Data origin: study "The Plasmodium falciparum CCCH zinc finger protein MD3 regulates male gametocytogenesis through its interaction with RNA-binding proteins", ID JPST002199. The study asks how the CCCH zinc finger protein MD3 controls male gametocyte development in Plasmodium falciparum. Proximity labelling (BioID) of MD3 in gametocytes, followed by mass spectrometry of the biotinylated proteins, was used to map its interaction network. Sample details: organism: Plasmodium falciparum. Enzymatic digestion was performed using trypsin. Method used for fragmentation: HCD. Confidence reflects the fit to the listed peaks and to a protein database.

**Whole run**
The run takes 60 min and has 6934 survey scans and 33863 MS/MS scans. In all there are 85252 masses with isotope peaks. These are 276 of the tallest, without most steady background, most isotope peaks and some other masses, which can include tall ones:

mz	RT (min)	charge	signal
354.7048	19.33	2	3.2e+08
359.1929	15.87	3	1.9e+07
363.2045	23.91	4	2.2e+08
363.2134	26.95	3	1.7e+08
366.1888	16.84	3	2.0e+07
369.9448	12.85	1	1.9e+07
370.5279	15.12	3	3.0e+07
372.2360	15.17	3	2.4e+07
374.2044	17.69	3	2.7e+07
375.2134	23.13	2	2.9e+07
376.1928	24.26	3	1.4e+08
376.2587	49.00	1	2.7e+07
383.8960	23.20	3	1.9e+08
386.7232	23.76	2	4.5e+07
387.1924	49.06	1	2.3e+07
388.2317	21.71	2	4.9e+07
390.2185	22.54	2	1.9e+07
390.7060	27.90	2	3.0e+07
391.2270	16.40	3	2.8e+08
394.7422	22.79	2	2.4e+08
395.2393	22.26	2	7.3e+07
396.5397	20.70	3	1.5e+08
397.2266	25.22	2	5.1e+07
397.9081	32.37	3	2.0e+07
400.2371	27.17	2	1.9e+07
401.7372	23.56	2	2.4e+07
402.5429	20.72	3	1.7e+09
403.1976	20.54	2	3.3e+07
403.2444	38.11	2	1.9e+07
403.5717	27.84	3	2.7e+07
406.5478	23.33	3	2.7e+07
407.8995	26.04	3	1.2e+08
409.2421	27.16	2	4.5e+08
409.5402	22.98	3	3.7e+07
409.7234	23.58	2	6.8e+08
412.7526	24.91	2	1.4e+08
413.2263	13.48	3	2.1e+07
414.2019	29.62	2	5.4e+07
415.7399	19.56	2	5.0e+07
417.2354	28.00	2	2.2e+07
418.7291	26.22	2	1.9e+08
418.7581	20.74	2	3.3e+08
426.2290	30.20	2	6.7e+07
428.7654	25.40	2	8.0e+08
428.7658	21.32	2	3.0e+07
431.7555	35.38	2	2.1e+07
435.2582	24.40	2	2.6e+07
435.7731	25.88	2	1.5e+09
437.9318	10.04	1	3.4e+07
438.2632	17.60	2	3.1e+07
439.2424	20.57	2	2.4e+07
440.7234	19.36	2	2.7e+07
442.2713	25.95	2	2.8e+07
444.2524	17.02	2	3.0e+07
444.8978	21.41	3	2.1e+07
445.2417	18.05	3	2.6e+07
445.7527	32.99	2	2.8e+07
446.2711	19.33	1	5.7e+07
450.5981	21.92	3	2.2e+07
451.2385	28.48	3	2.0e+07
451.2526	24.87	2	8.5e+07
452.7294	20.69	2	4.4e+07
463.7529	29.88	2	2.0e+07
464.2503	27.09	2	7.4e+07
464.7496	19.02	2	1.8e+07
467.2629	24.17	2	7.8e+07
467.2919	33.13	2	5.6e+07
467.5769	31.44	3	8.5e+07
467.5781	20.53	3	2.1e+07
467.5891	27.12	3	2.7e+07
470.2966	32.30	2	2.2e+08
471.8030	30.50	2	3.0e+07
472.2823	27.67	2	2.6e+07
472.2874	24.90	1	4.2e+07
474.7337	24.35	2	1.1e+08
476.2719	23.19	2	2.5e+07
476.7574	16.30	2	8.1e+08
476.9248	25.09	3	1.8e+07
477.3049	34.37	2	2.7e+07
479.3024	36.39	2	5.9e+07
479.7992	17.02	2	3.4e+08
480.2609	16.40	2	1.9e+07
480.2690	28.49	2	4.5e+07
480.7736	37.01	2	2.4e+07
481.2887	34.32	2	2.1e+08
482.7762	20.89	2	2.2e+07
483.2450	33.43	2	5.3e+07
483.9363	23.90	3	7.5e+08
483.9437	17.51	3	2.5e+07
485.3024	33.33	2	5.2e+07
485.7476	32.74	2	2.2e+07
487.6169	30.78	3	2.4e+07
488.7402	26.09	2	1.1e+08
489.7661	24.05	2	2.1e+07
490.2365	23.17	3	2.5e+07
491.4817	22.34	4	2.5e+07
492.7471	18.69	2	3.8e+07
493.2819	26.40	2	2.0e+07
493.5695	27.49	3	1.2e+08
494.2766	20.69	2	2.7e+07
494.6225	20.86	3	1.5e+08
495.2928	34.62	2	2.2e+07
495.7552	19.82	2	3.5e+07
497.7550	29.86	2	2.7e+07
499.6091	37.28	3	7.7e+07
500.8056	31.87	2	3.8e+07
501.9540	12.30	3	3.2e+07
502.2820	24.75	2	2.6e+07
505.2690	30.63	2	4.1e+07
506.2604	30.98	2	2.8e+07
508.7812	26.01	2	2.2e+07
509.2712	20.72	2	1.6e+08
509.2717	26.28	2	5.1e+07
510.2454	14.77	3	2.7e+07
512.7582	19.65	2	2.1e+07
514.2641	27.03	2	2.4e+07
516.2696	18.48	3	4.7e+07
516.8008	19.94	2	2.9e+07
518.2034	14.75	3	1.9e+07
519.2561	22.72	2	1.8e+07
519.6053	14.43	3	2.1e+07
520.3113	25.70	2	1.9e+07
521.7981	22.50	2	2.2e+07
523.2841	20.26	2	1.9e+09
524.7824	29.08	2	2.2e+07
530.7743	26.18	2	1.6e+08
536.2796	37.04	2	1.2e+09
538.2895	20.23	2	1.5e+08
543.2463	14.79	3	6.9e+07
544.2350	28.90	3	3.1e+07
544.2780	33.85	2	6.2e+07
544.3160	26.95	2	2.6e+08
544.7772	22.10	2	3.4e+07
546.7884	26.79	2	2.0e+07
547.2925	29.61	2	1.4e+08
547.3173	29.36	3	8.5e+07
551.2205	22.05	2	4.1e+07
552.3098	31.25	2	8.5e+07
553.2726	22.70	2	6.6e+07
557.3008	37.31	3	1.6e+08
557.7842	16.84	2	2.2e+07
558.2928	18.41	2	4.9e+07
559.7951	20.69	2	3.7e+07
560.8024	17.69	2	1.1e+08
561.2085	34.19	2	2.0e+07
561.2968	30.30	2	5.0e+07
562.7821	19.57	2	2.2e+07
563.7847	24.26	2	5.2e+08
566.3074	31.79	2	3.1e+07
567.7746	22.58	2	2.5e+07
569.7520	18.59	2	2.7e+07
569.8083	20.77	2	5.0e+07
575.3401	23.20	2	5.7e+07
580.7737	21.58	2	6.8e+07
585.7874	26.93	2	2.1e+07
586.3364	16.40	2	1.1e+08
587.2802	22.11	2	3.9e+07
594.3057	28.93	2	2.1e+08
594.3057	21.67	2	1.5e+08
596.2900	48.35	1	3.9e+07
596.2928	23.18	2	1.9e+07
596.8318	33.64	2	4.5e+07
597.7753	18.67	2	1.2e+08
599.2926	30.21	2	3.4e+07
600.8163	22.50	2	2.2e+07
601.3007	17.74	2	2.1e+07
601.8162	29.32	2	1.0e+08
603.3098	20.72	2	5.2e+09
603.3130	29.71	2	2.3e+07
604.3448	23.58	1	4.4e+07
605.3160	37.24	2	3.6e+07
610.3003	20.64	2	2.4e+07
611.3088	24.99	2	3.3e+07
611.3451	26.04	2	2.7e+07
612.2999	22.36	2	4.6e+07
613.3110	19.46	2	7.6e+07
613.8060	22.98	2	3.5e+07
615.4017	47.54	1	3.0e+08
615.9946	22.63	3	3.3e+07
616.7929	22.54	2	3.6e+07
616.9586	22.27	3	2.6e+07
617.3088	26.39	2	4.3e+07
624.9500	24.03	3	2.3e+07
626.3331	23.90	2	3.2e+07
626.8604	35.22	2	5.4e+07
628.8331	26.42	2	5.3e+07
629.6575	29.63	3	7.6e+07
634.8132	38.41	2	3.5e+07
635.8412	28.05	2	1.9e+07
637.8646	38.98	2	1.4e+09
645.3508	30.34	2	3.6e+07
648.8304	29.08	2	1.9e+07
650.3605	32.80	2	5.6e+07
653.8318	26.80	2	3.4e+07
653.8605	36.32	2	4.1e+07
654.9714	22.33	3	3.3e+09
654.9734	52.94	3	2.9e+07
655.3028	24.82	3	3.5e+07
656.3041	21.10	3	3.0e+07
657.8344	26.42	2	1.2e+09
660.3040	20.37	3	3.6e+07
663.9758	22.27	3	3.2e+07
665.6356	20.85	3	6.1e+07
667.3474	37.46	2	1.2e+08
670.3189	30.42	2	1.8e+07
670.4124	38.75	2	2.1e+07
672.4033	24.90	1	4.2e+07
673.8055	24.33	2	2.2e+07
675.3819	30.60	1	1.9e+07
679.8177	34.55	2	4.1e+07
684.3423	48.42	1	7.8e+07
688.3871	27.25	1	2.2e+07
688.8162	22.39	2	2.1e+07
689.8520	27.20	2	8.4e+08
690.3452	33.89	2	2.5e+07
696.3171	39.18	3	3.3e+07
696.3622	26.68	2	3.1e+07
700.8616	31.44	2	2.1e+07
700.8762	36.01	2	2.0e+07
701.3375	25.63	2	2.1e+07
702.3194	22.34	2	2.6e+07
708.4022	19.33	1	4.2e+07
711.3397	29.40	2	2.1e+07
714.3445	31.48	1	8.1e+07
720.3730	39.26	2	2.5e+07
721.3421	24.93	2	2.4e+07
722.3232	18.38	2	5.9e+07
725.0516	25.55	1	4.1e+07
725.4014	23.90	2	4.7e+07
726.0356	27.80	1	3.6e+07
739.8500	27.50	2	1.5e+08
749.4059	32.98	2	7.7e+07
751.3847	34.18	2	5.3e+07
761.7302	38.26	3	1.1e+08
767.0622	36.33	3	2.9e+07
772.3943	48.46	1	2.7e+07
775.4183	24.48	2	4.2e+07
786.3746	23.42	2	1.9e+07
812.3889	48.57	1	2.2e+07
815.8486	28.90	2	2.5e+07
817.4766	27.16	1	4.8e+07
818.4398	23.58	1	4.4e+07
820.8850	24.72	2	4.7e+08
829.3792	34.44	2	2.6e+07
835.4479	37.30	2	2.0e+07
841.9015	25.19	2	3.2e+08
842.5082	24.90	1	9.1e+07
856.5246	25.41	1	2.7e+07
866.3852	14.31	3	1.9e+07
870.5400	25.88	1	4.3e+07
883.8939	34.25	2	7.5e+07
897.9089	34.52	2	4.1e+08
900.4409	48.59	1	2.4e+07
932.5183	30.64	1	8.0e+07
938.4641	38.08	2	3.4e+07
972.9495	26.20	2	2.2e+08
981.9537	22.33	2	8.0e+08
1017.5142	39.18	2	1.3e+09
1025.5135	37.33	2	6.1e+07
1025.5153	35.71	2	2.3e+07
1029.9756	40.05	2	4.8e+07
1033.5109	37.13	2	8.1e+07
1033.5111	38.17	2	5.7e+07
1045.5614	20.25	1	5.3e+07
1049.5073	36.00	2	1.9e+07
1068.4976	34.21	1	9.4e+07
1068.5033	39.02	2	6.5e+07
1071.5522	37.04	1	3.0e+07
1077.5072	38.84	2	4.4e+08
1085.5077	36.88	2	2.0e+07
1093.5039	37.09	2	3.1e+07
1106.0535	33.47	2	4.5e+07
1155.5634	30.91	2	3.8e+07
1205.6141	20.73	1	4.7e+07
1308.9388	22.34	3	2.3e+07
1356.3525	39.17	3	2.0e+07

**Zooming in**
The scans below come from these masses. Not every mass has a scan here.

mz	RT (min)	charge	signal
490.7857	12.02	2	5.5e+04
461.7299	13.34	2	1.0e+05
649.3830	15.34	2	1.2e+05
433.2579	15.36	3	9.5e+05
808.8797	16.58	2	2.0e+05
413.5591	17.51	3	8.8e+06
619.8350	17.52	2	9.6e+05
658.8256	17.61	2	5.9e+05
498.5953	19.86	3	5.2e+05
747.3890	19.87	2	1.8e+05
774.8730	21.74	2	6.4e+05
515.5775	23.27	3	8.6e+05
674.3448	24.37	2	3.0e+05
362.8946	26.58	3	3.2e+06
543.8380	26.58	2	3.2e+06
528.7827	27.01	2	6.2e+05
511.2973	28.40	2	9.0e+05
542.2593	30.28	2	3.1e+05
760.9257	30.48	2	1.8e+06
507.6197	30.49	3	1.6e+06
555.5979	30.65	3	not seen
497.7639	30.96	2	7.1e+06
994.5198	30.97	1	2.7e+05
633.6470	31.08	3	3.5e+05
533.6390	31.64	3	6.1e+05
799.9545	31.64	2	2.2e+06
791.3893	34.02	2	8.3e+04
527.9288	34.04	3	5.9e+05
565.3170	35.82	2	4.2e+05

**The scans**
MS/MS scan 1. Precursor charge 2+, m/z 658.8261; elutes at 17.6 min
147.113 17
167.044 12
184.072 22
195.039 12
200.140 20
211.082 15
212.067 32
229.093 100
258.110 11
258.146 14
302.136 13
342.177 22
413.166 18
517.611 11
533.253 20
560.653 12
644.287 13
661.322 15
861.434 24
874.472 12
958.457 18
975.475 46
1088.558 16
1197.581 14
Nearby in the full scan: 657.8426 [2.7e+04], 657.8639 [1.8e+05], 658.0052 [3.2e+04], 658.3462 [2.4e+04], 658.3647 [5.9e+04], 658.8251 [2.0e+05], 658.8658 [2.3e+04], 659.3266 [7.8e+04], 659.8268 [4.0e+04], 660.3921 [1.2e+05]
Top hit: NNINSLQEQEK
Conf.: confident
Identified fragments: 147.113 y1, 211.082 b2-H2O, 212.067 b2-NH3, 229.093 b2, 258.110 int. QE, 258.146 y2-H2O, 342.177 b3, 533.253 y4, 644.287 y5-NH3, 661.322 y5, 861.434 y7, 975.475 y8, 1088.558 y9

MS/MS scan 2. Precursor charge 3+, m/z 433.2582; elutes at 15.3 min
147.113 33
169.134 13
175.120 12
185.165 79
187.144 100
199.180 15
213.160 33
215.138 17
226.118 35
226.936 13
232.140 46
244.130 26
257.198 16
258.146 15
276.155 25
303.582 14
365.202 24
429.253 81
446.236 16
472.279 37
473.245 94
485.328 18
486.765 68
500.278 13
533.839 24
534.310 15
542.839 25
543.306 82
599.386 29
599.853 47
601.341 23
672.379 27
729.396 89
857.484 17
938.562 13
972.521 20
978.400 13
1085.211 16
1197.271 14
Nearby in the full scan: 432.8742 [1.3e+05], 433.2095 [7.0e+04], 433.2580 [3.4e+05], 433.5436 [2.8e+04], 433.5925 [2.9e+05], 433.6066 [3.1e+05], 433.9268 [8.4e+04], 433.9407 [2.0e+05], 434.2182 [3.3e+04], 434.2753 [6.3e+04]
Top hit: VLLDKGAKPNSR
Conf.: confident
Identified fragments: 175.120 y1, 185.165 a2, 213.160 b2, 244.130 int. DK, 365.202 y7 2+, 429.253 y8 2+, 473.245 y4, 486.765 y9 2+, 543.306 y10 2+, 599.853 y11 2+, 601.341 y5, 672.379 y6, 729.396 y7, 857.484 y8, 972.521 y9

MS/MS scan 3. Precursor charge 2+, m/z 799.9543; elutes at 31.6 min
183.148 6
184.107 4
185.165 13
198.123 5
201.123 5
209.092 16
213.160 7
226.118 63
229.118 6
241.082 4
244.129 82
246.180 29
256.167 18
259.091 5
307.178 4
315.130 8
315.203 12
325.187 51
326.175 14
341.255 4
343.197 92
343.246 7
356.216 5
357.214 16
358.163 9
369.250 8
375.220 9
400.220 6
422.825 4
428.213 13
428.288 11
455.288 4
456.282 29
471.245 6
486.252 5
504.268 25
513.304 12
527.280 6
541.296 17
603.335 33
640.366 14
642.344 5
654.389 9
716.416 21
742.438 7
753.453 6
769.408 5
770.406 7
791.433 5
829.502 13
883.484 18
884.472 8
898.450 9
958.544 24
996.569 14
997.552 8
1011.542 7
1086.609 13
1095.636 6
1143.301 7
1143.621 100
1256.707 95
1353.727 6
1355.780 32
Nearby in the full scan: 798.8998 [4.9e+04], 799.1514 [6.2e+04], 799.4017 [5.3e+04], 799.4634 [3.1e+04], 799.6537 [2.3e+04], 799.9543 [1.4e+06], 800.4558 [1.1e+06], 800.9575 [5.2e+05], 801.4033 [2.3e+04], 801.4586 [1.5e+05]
Top hit: DKVIGQEIIVEEVK
Conf.: confident
Identified fragments: 185.165 int. VI-CO, 201.123 int. VE-CO, 213.160 int. VI, 226.118 b2-H2O, 229.118 int. VE, 241.082 int. EE-H2O, 244.129 b2, 246.180 y2, 259.091 int. EE, 315.130 int. GQE, 315.203 a3, 325.187 b3-H2O, 326.175 b3-NH3, 341.255 int. KVI, 343.197 b3, 356.216 int. EII, 357.214 y3-H2O, 358.163 int. VEE, 375.220 y3, 428.213 int. IGQE, 428.288 a4, 455.288 int. EIIV, 456.282 b4, 471.245 int. IVEE, 486.252 y4-H2O, 504.268 y4, 513.304 b5, 603.335 y5, 716.416 y6, 742.438 y13 2+, 770.406 b7, 791.433 precursor-NH3 2+, 829.502 y7, 883.484 b8, 958.544 y8, 996.569 b9, 1086.609 y9, 1095.636 b10, 1143.621 y10, 1256.707 y11, 1353.727 b12, 1355.780 y12

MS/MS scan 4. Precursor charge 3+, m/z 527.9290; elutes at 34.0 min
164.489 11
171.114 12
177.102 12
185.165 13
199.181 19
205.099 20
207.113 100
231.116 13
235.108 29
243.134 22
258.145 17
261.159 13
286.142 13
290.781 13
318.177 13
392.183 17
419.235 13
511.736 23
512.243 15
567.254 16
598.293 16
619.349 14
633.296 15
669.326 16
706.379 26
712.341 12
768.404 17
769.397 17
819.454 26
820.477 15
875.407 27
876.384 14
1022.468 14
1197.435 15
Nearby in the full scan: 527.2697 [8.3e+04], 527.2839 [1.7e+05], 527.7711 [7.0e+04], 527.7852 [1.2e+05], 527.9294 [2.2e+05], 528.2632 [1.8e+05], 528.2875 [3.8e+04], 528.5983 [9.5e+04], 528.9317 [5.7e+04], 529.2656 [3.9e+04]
Top hit: FGIIEFYNHENAK
Conf.: confident
Identified fragments: 177.102 a2, 205.099 b2, 318.177 b3, 511.736 y8 2+, 567.254 y9-H2O 2+, 598.293 y5, 712.341 y6, 875.407 y7, 1022.468 y8

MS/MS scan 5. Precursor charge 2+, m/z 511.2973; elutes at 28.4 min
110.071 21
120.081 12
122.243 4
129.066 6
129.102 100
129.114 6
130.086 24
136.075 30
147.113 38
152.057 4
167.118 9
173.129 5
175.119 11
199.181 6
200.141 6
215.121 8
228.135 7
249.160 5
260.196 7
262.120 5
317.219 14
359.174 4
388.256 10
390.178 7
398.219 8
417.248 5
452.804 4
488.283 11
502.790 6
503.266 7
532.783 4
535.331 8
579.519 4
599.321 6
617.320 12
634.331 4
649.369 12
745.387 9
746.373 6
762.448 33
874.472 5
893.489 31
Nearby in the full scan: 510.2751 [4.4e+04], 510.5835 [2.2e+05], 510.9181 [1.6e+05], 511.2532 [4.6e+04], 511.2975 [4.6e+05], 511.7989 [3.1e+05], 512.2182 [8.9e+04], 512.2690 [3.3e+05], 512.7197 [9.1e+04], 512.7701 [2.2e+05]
Top hit: KMLNFAGIK
Conf.: confident
Identified fragments: 120.081 F immonium, 129.066 int. AG, 129.102 y1-H2O, 130.086 y1-NH3, 147.113 y1, 200.141 int. LN-CO, 228.135 int. LN, 260.196 y2, 262.120 int. NF, 317.219 y3, 359.174 int. MLN, 388.256 y4, 390.178 int. NFAG, 502.790 precursor-NH3 2+, 535.331 y5, 617.320 b5-NH3, 634.331 b5, 649.369 y6, 762.448 y7, 893.489 y8

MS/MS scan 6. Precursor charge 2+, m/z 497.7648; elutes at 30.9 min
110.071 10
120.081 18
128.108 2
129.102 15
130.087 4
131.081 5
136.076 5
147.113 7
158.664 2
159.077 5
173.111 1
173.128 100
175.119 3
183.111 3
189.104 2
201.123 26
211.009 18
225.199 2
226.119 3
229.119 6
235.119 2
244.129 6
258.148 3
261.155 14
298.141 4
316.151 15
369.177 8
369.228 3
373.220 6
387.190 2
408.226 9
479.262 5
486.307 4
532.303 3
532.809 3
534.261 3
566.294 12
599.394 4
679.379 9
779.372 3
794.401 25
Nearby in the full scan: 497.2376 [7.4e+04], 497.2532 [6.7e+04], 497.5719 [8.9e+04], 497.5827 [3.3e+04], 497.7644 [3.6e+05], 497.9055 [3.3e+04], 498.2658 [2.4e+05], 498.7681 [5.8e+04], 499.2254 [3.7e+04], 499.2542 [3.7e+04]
Top hit: SLDLSAFNK
Conf.: confident
Identified fragments: 120.081 F immonium, 129.102 y1-H2O, 130.087 y1-NH3, 131.081 int. SA-CO, 147.113 y1, 159.077 int. SA, 173.128 a2, 183.111 b2-H2O, 201.123 b2, 229.119 int. LD, 244.129 y2-NH3, 261.155 y2, 298.141 b3-H2O, 316.151 b3, 387.190 int. DLSA, 408.226 y3, 479.262 y4, 566.294 y5, 679.379 y6, 794.401 y7

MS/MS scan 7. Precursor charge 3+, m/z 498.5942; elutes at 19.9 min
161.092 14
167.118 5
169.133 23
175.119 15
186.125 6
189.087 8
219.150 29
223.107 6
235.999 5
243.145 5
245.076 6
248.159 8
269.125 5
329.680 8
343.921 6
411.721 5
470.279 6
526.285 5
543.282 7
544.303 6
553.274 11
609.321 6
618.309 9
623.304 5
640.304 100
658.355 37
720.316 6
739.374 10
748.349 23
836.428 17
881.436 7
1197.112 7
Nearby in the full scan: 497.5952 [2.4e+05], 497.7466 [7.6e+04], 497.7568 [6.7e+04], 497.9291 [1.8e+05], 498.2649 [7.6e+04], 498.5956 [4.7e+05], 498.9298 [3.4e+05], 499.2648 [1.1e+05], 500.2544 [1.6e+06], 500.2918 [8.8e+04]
Top hit: TSNKLNPVSYNTR
Conf.: confident
Identified fragments: 161.092 a2, 175.119 y1, 189.087 b2, 243.145 int. NK, 329.680 b6 2+, 553.274 y4, 640.304 y5, 658.355 b6, 739.374 y6, 836.428 y7

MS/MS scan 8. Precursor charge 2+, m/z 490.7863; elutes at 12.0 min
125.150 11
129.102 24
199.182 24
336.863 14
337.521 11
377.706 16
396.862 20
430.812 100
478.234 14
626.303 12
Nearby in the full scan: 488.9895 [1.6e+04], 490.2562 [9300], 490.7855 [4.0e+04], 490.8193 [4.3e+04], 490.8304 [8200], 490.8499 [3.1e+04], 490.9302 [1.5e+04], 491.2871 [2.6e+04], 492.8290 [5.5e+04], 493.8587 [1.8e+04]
Top hit: unassigned

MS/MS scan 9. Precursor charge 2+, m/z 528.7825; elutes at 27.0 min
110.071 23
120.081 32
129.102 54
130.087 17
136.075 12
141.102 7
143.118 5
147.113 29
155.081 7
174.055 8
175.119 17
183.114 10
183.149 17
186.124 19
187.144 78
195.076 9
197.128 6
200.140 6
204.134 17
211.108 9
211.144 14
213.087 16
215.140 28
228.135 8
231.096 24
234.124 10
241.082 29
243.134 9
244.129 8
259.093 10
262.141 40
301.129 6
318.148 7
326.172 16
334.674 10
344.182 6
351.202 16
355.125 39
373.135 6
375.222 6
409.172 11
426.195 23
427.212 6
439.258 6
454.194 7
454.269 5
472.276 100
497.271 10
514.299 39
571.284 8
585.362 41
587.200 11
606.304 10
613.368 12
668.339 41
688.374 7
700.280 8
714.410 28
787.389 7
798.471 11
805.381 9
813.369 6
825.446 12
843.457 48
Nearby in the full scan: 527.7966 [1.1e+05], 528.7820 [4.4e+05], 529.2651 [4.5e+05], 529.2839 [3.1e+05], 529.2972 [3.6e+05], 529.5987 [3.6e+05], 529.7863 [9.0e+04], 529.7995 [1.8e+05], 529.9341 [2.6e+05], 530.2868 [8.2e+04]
Top hit: EENVLPIDK
Conf.: confident
Identified fragments: 129.102 y1-H2O, 130.087 y1-NH3, 147.113 y1, 231.096 a2, 241.082 b2-H2O, 244.129 y2-H2O, 259.093 b2, 262.141 y2, 326.172 int. PID, 355.125 b3-H2O, 373.135 b3, 375.222 y3, 439.258 int. LPID, 454.194 b4-H2O, 454.269 y4-H2O, 472.276 y4, 585.362 y5, 798.471 y7
Probably mixed in: TLETVPLER/2 at m/z 529.30, with 175.119 y1, 215.140 b2, 344.182 b3, 514.299 y4, 613.368 y5, 714.410 y6, 843.457 y7

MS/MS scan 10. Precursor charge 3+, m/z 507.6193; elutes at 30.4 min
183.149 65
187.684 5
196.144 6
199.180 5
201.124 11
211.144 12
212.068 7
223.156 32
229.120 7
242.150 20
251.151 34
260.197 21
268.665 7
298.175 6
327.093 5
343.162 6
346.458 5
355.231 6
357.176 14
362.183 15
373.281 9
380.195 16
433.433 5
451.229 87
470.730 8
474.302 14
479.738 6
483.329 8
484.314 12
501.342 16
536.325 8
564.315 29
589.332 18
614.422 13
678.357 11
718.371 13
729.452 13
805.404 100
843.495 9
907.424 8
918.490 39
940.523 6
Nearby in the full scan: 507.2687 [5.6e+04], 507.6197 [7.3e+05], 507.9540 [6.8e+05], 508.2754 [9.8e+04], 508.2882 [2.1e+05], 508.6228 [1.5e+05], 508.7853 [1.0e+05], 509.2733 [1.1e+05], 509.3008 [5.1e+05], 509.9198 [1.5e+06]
Top hit: HIEAINNDIQIIK
Conf.: confident
Identified fragments: 201.124 int. DI-CO, 223.156 a2, 229.120 int. DI, 242.150 int. IQ, 251.151 b2, 260.197 y2, 343.162 int. NDI, 357.176 int. DIQ, 362.183 b3-H2O, 373.281 y3, 380.195 b3, 451.229 b4, 483.329 y4-H2O, 484.314 y4-NH3, 501.342 y4, 564.315 b5, 614.422 y5, 678.357 b6, 729.452 y6, 843.495 y7, 907.424 b8

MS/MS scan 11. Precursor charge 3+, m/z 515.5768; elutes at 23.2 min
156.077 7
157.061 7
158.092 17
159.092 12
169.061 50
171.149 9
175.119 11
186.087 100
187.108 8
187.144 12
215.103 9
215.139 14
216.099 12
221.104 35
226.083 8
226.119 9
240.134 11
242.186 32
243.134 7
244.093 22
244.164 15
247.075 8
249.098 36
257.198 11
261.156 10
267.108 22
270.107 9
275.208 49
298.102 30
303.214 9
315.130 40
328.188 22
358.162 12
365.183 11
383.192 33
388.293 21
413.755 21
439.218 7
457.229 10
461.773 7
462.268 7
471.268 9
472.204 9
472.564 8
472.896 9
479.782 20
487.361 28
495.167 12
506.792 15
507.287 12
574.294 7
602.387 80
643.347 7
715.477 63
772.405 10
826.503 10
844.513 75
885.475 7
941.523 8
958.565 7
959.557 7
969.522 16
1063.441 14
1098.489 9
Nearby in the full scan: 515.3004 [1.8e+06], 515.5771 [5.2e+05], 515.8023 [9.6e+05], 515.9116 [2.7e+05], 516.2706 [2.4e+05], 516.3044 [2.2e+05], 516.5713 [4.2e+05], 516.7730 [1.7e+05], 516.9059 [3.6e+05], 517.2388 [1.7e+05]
Top hit: EHMDFLERPENK
Conf.: probable
Identified fragments: 249.098 b2-H2O, 261.156 y2, 267.108 b2, 472.564 y11 3+, 472.896 y11 3+ M+1, 495.167 b4-H2O, 574.294 y9 2+, 643.347 y5, 772.405 y6, 885.475 y7
Probably mixed in: ANELDVLKK/2 at m/z 515.30, with 186.087 b2, 275.208 y2, 315.130 b3, 388.293 y3, 487.361 y4, 602.387 y5, 715.477 y6, 844.513 y7

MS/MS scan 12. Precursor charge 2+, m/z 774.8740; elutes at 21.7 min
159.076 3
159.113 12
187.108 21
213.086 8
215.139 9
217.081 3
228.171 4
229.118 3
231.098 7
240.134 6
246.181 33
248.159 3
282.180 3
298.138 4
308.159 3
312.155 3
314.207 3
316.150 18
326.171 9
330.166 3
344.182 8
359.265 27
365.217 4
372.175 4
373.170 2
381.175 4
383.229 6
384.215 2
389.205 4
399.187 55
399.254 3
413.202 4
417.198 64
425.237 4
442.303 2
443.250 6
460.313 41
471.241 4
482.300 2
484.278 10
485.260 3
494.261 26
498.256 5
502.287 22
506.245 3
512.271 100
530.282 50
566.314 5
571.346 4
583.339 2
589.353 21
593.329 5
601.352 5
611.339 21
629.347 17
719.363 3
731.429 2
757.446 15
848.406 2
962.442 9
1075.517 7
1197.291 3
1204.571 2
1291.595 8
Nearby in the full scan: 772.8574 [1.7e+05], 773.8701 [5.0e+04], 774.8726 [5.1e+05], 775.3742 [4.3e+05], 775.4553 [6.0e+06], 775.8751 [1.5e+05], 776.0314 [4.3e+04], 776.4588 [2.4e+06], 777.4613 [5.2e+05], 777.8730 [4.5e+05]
Top hit: ASVSEINENVEETK
Conf.: probable
Identified fragments: 159.076 b2, 240.134 b3-H2O, 248.159 y2, 506.245 y4, 719.363 y6, 848.406 y7, 962.442 y8, 1075.517 y9, 1204.571 y10, 1291.595 y11

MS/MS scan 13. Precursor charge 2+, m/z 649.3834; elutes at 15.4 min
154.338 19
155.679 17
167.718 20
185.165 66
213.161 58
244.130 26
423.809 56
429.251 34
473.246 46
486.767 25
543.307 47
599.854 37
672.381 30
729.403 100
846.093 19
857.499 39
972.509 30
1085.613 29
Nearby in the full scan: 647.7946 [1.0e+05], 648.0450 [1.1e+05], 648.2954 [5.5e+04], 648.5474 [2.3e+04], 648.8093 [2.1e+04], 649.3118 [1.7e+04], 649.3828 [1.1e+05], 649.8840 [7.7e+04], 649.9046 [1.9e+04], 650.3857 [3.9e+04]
Same neutral mass as scan 2, at another charge and at about the same time. Recurring here: that scan's y6, y7, y8, y8 2+, y9, y9 2+, y10 2+ and y11 2+.
Top hit: VLLDKGAKPNSR
Conf.: confident
Identified fragments: 185.165 a2, 213.161 b2, 244.130 int. DK, 429.251 y8 2+, 473.246 y4, 486.767 y9 2+, 543.307 y10 2+, 599.854 y11 2+, 672.381 y6, 729.403 y7, 857.499 y8, 972.509 y9, 1085.613 y10

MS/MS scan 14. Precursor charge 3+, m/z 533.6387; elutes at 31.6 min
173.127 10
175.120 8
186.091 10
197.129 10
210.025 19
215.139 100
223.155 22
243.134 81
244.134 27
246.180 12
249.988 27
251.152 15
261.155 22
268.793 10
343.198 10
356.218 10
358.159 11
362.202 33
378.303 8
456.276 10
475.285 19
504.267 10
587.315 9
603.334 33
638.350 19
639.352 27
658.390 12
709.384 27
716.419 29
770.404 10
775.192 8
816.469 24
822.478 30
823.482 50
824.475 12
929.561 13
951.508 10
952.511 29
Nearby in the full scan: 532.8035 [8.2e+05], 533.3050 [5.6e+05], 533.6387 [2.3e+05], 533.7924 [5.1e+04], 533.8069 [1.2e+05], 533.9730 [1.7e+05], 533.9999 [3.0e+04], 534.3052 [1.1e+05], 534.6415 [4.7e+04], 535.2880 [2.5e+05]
The same neutral mass as scan 3, in a different charge state and at about the same time. Recurring here: scan 3's b3, b7, y2, y4, y5 and y6.
Top hit: DKVIGQEIIVEEVK
Conf.: confident
Identified fragments: 246.180 y2, 343.198 b3, 504.267 y4, 603.334 y5, 716.419 y6, 770.404 b7
Probably mixed in: IELAYLTNK/2 at m/z 532.80, with 243.134 b2, 261.155 y2, 356.218 b3, 362.202 y3, 475.285 y4, 638.350 y5, 709.384 y6, 951.508 y8

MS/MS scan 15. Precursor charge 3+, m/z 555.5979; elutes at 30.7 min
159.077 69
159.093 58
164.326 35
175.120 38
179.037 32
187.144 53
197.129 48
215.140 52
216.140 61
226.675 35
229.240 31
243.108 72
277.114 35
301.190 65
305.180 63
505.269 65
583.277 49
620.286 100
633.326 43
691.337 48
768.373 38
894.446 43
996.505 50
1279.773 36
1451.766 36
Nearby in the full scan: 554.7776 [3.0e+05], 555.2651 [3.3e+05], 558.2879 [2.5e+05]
Top hit: KFC(+57.02)FINYADAESAK at M+1
Conf.: probable
Identified fragments: 305.180 y3, 505.269 y5, 583.277 b4, 620.286 y6, 691.337 y7

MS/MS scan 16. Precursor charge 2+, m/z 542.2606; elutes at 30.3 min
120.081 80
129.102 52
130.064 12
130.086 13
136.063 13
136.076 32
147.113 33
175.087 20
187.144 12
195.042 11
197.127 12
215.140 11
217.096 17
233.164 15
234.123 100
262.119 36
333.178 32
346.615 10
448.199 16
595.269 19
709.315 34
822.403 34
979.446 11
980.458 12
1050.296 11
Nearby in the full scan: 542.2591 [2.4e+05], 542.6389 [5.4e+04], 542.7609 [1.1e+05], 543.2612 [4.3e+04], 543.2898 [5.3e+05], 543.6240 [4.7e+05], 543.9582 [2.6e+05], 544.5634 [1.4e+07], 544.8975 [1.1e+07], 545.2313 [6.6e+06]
Top hit: NFINFDGEK
Conf.: confident
Identified fragments: 120.081 F immonium, 129.102 y1-H2O, 130.086 y1-NH3, 147.113 y1, 234.123 a2, 262.119 b2, 333.178 y3, 448.199 y4, 595.269 y5, 709.315 y6, 822.403 y7

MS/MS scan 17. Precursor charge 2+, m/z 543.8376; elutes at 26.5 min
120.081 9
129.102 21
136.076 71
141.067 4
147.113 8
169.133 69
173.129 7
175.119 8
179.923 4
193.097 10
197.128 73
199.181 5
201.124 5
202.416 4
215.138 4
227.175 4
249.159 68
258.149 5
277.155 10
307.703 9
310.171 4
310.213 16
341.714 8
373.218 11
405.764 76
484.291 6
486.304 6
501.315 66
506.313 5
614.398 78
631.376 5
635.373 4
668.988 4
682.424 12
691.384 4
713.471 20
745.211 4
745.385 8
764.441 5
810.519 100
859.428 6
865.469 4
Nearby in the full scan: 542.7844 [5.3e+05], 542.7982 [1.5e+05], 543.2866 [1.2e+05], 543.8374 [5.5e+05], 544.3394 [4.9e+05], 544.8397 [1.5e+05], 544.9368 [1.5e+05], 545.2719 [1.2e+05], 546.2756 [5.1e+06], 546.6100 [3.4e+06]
Top hit: YIPVLPTRK
Conf.: confident
Identified fragments: 129.102 y1-H2O, 136.076 Y immonium, 147.113 y1, 169.133 int. PV-CO, 197.128 int. PV, 249.159 a2, 277.155 b2, 307.703 y5 2+, 310.213 int. IPV, 405.764 y7 2+, 484.291 y4-NH3, 501.315 y4, 614.398 y5, 713.471 y6, 810.519 y7

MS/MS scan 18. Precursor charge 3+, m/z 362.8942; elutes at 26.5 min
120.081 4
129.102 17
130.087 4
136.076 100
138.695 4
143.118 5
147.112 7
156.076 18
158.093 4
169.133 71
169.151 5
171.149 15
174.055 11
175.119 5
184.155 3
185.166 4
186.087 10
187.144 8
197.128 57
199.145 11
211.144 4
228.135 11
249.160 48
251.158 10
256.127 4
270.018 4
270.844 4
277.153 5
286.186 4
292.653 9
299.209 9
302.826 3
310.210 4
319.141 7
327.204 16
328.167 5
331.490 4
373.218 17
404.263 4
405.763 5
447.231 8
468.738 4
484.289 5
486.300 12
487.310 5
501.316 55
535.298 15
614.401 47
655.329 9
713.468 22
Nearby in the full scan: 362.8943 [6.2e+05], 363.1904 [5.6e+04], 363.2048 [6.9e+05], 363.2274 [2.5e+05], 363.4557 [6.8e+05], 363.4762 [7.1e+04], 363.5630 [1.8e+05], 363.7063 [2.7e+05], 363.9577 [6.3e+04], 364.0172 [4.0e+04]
The same neutral mass as scan 17, at another charge and at about the same time. The peaks in common include scan 17's b2, y1, y4, y5, y6 and y7 2+.
Top hit: YIPVLPTRK
Conf.: confident
Identified fragments: 129.102 y1-H2O, 130.087 y1-NH3, 136.076 Y immonium, 147.112 y1, 169.133 int. PV-CO, 197.128 int. PV, 211.144 int. IP, 249.160 a2, 251.158 y4 2+, 270.844 y7 3+, 277.153 b2, 286.186 y2-NH3, 310.210 int. IPV, 404.263 y3, 405.763 y7 2+, 484.289 y4-NH3, 501.316 y4, 614.401 y5, 713.468 y6

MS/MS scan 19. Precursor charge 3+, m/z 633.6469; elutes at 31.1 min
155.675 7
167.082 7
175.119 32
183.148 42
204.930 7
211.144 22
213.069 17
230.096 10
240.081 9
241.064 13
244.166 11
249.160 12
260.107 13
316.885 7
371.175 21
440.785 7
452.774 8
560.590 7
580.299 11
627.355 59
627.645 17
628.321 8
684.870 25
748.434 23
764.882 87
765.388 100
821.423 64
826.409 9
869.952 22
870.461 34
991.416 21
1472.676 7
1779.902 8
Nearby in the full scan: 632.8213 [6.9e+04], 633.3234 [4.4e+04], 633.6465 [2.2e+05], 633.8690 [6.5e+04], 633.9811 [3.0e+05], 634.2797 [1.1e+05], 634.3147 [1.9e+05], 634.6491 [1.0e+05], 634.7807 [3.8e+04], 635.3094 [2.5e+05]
Top hit: C(+57.02)PIC(+57.02)DSYVRPYTLVR
Conf.: confident
Identified fragments: 175.119 y1, 183.148 int. PI-CO, 211.144 int. PI, 230.096 a2, 240.081 b2-H2O, 371.175 b3, 452.774 y7 2+, 580.299 y14 3+, 627.355 y10 2+, 627.645 precursor-H2O 3+, 684.870 y11 2+, 748.434 y6, 764.882 y12 2+, 765.388 y12 2+ M+1, 821.423 y13 2+, 869.952 y14 2+, 870.461 y14 2+ M+1

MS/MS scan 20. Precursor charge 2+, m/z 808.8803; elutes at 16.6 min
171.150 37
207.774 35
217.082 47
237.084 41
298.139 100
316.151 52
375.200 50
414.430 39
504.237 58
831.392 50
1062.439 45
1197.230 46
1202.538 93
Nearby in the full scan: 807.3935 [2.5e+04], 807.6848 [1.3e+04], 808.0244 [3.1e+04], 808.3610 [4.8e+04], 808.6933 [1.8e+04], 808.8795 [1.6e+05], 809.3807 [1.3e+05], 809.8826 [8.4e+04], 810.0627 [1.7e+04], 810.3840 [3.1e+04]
Top hit: ESVVNEQNNVENNK
Conf.: probable
Identified fragments: 217.082 b2, 298.139 b3-H2O, 316.151 b3, 375.200 y3, 504.237 y4, 831.392 y7, 1202.538 y10

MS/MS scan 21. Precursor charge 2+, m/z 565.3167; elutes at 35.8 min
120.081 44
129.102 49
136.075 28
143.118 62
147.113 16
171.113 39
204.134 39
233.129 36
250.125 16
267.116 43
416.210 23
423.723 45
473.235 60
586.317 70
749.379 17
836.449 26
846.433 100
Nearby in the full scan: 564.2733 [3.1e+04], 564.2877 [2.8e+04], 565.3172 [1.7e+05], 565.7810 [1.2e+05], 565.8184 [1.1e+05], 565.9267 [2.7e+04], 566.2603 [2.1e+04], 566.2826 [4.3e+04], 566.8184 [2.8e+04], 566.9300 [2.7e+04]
Top hit: GILPYLGPDGK
Conf.: confident
Identified fragments: 129.102 y1-H2O, 136.075 Y immonium, 143.118 a2, 147.113 y1, 171.113 b2, 204.134 y2, 416.210 y4, 423.723 y8 2+, 473.235 y5, 586.317 y6, 749.379 y7, 846.433 y8

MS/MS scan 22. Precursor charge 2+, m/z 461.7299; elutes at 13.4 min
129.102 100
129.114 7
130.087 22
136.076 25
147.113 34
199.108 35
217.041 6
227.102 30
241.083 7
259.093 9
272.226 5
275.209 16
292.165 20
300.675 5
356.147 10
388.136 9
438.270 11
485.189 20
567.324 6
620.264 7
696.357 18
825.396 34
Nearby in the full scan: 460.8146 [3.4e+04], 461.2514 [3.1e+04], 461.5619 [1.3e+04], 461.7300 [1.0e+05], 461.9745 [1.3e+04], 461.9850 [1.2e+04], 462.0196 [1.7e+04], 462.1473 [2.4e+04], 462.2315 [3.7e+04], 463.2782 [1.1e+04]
Top hit: PEEEYKK
Conf.: confident
Identified fragments: 129.102 y1-H2O, 130.087 y1-NH3, 136.076 Y immonium, 147.113 y1, 199.108 a2, 227.102 b2, 241.083 int. EE-H2O, 259.093 int. EE, 275.209 y2, 292.165 int. YK, 356.147 b3, 388.136 int. EEE, 438.270 y3, 485.189 b4, 567.324 y4, 696.357 y5, 825.396 y6

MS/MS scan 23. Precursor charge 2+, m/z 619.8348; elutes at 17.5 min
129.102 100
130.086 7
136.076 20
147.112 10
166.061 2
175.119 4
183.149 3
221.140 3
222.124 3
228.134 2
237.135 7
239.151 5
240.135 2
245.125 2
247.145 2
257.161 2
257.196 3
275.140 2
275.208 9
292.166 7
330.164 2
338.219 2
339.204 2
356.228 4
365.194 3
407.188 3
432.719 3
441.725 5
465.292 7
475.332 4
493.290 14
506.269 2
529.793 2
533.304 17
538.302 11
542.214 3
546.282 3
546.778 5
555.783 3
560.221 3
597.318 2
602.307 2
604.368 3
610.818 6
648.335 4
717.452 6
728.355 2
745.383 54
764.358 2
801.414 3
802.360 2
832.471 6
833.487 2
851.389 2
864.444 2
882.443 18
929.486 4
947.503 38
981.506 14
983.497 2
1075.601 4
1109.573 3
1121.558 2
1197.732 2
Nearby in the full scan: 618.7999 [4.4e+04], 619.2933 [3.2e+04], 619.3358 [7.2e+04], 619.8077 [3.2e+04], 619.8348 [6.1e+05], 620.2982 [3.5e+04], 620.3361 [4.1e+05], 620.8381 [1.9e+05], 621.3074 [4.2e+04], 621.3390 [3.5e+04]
Top hit: YKDDLESIKK
Conf.: confident
Identified fragments: 129.102 y1-H2O, 130.086 y1-NH3, 136.076 Y immonium, 147.112 y1, 257.196 y2-H2O, 275.140 b2-NH3, 275.208 y2, 292.166 b2, 330.164 int. LES, 407.188 b3, 475.332 y4, 529.793 y9-NH3 2+, 538.302 y9 2+, 546.778 b9 2+, 604.368 y5, 610.818 precursor-H2O 2+, 717.452 y6, 764.358 b6, 832.471 y7, 851.389 b7, 929.486 y8-H2O, 947.503 y8, 1075.601 y9

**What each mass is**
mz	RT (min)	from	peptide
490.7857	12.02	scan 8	unlabelled
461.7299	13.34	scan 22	PEEEYKK
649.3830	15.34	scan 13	VLLDKGAKPNSR
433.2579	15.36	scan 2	VLLDKGAKPNSR
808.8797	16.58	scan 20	ESVVNEQNNVENNK
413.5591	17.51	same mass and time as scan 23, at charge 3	YKDDLESIKK
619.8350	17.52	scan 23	YKDDLESIKK
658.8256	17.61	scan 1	NNINSLQEQEK
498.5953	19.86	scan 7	TSNKLNPVSYNTR
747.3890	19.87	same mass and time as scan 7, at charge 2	TSNKLNPVSYNTR
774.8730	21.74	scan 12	ASVSEINENVEETK
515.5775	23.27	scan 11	EHMDFLERPENK
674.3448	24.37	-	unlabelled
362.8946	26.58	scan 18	YIPVLPTRK
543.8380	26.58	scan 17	YIPVLPTRK
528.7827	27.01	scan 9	EENVLPIDK
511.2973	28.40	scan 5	KMLNFAGIK
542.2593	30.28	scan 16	NFINFDGEK
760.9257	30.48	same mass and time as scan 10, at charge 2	HIEAINNDIQIIK
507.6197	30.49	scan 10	HIEAINNDIQIIK
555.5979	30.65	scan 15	KFC(+57.02)FINYADAESAK at M+1
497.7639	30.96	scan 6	SLDLSAFNK
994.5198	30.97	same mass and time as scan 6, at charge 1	SLDLSAFNK
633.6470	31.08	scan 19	C(+57.02)PIC(+57.02)DSYVRPYTLVR
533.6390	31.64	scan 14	DKVIGQEIIVEEVK
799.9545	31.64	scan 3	DKVIGQEIIVEEVK
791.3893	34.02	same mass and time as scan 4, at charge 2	FGIIEFYNHENAK
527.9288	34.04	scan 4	FGIIEFYNHENAK
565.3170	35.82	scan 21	GILPYLGPDGK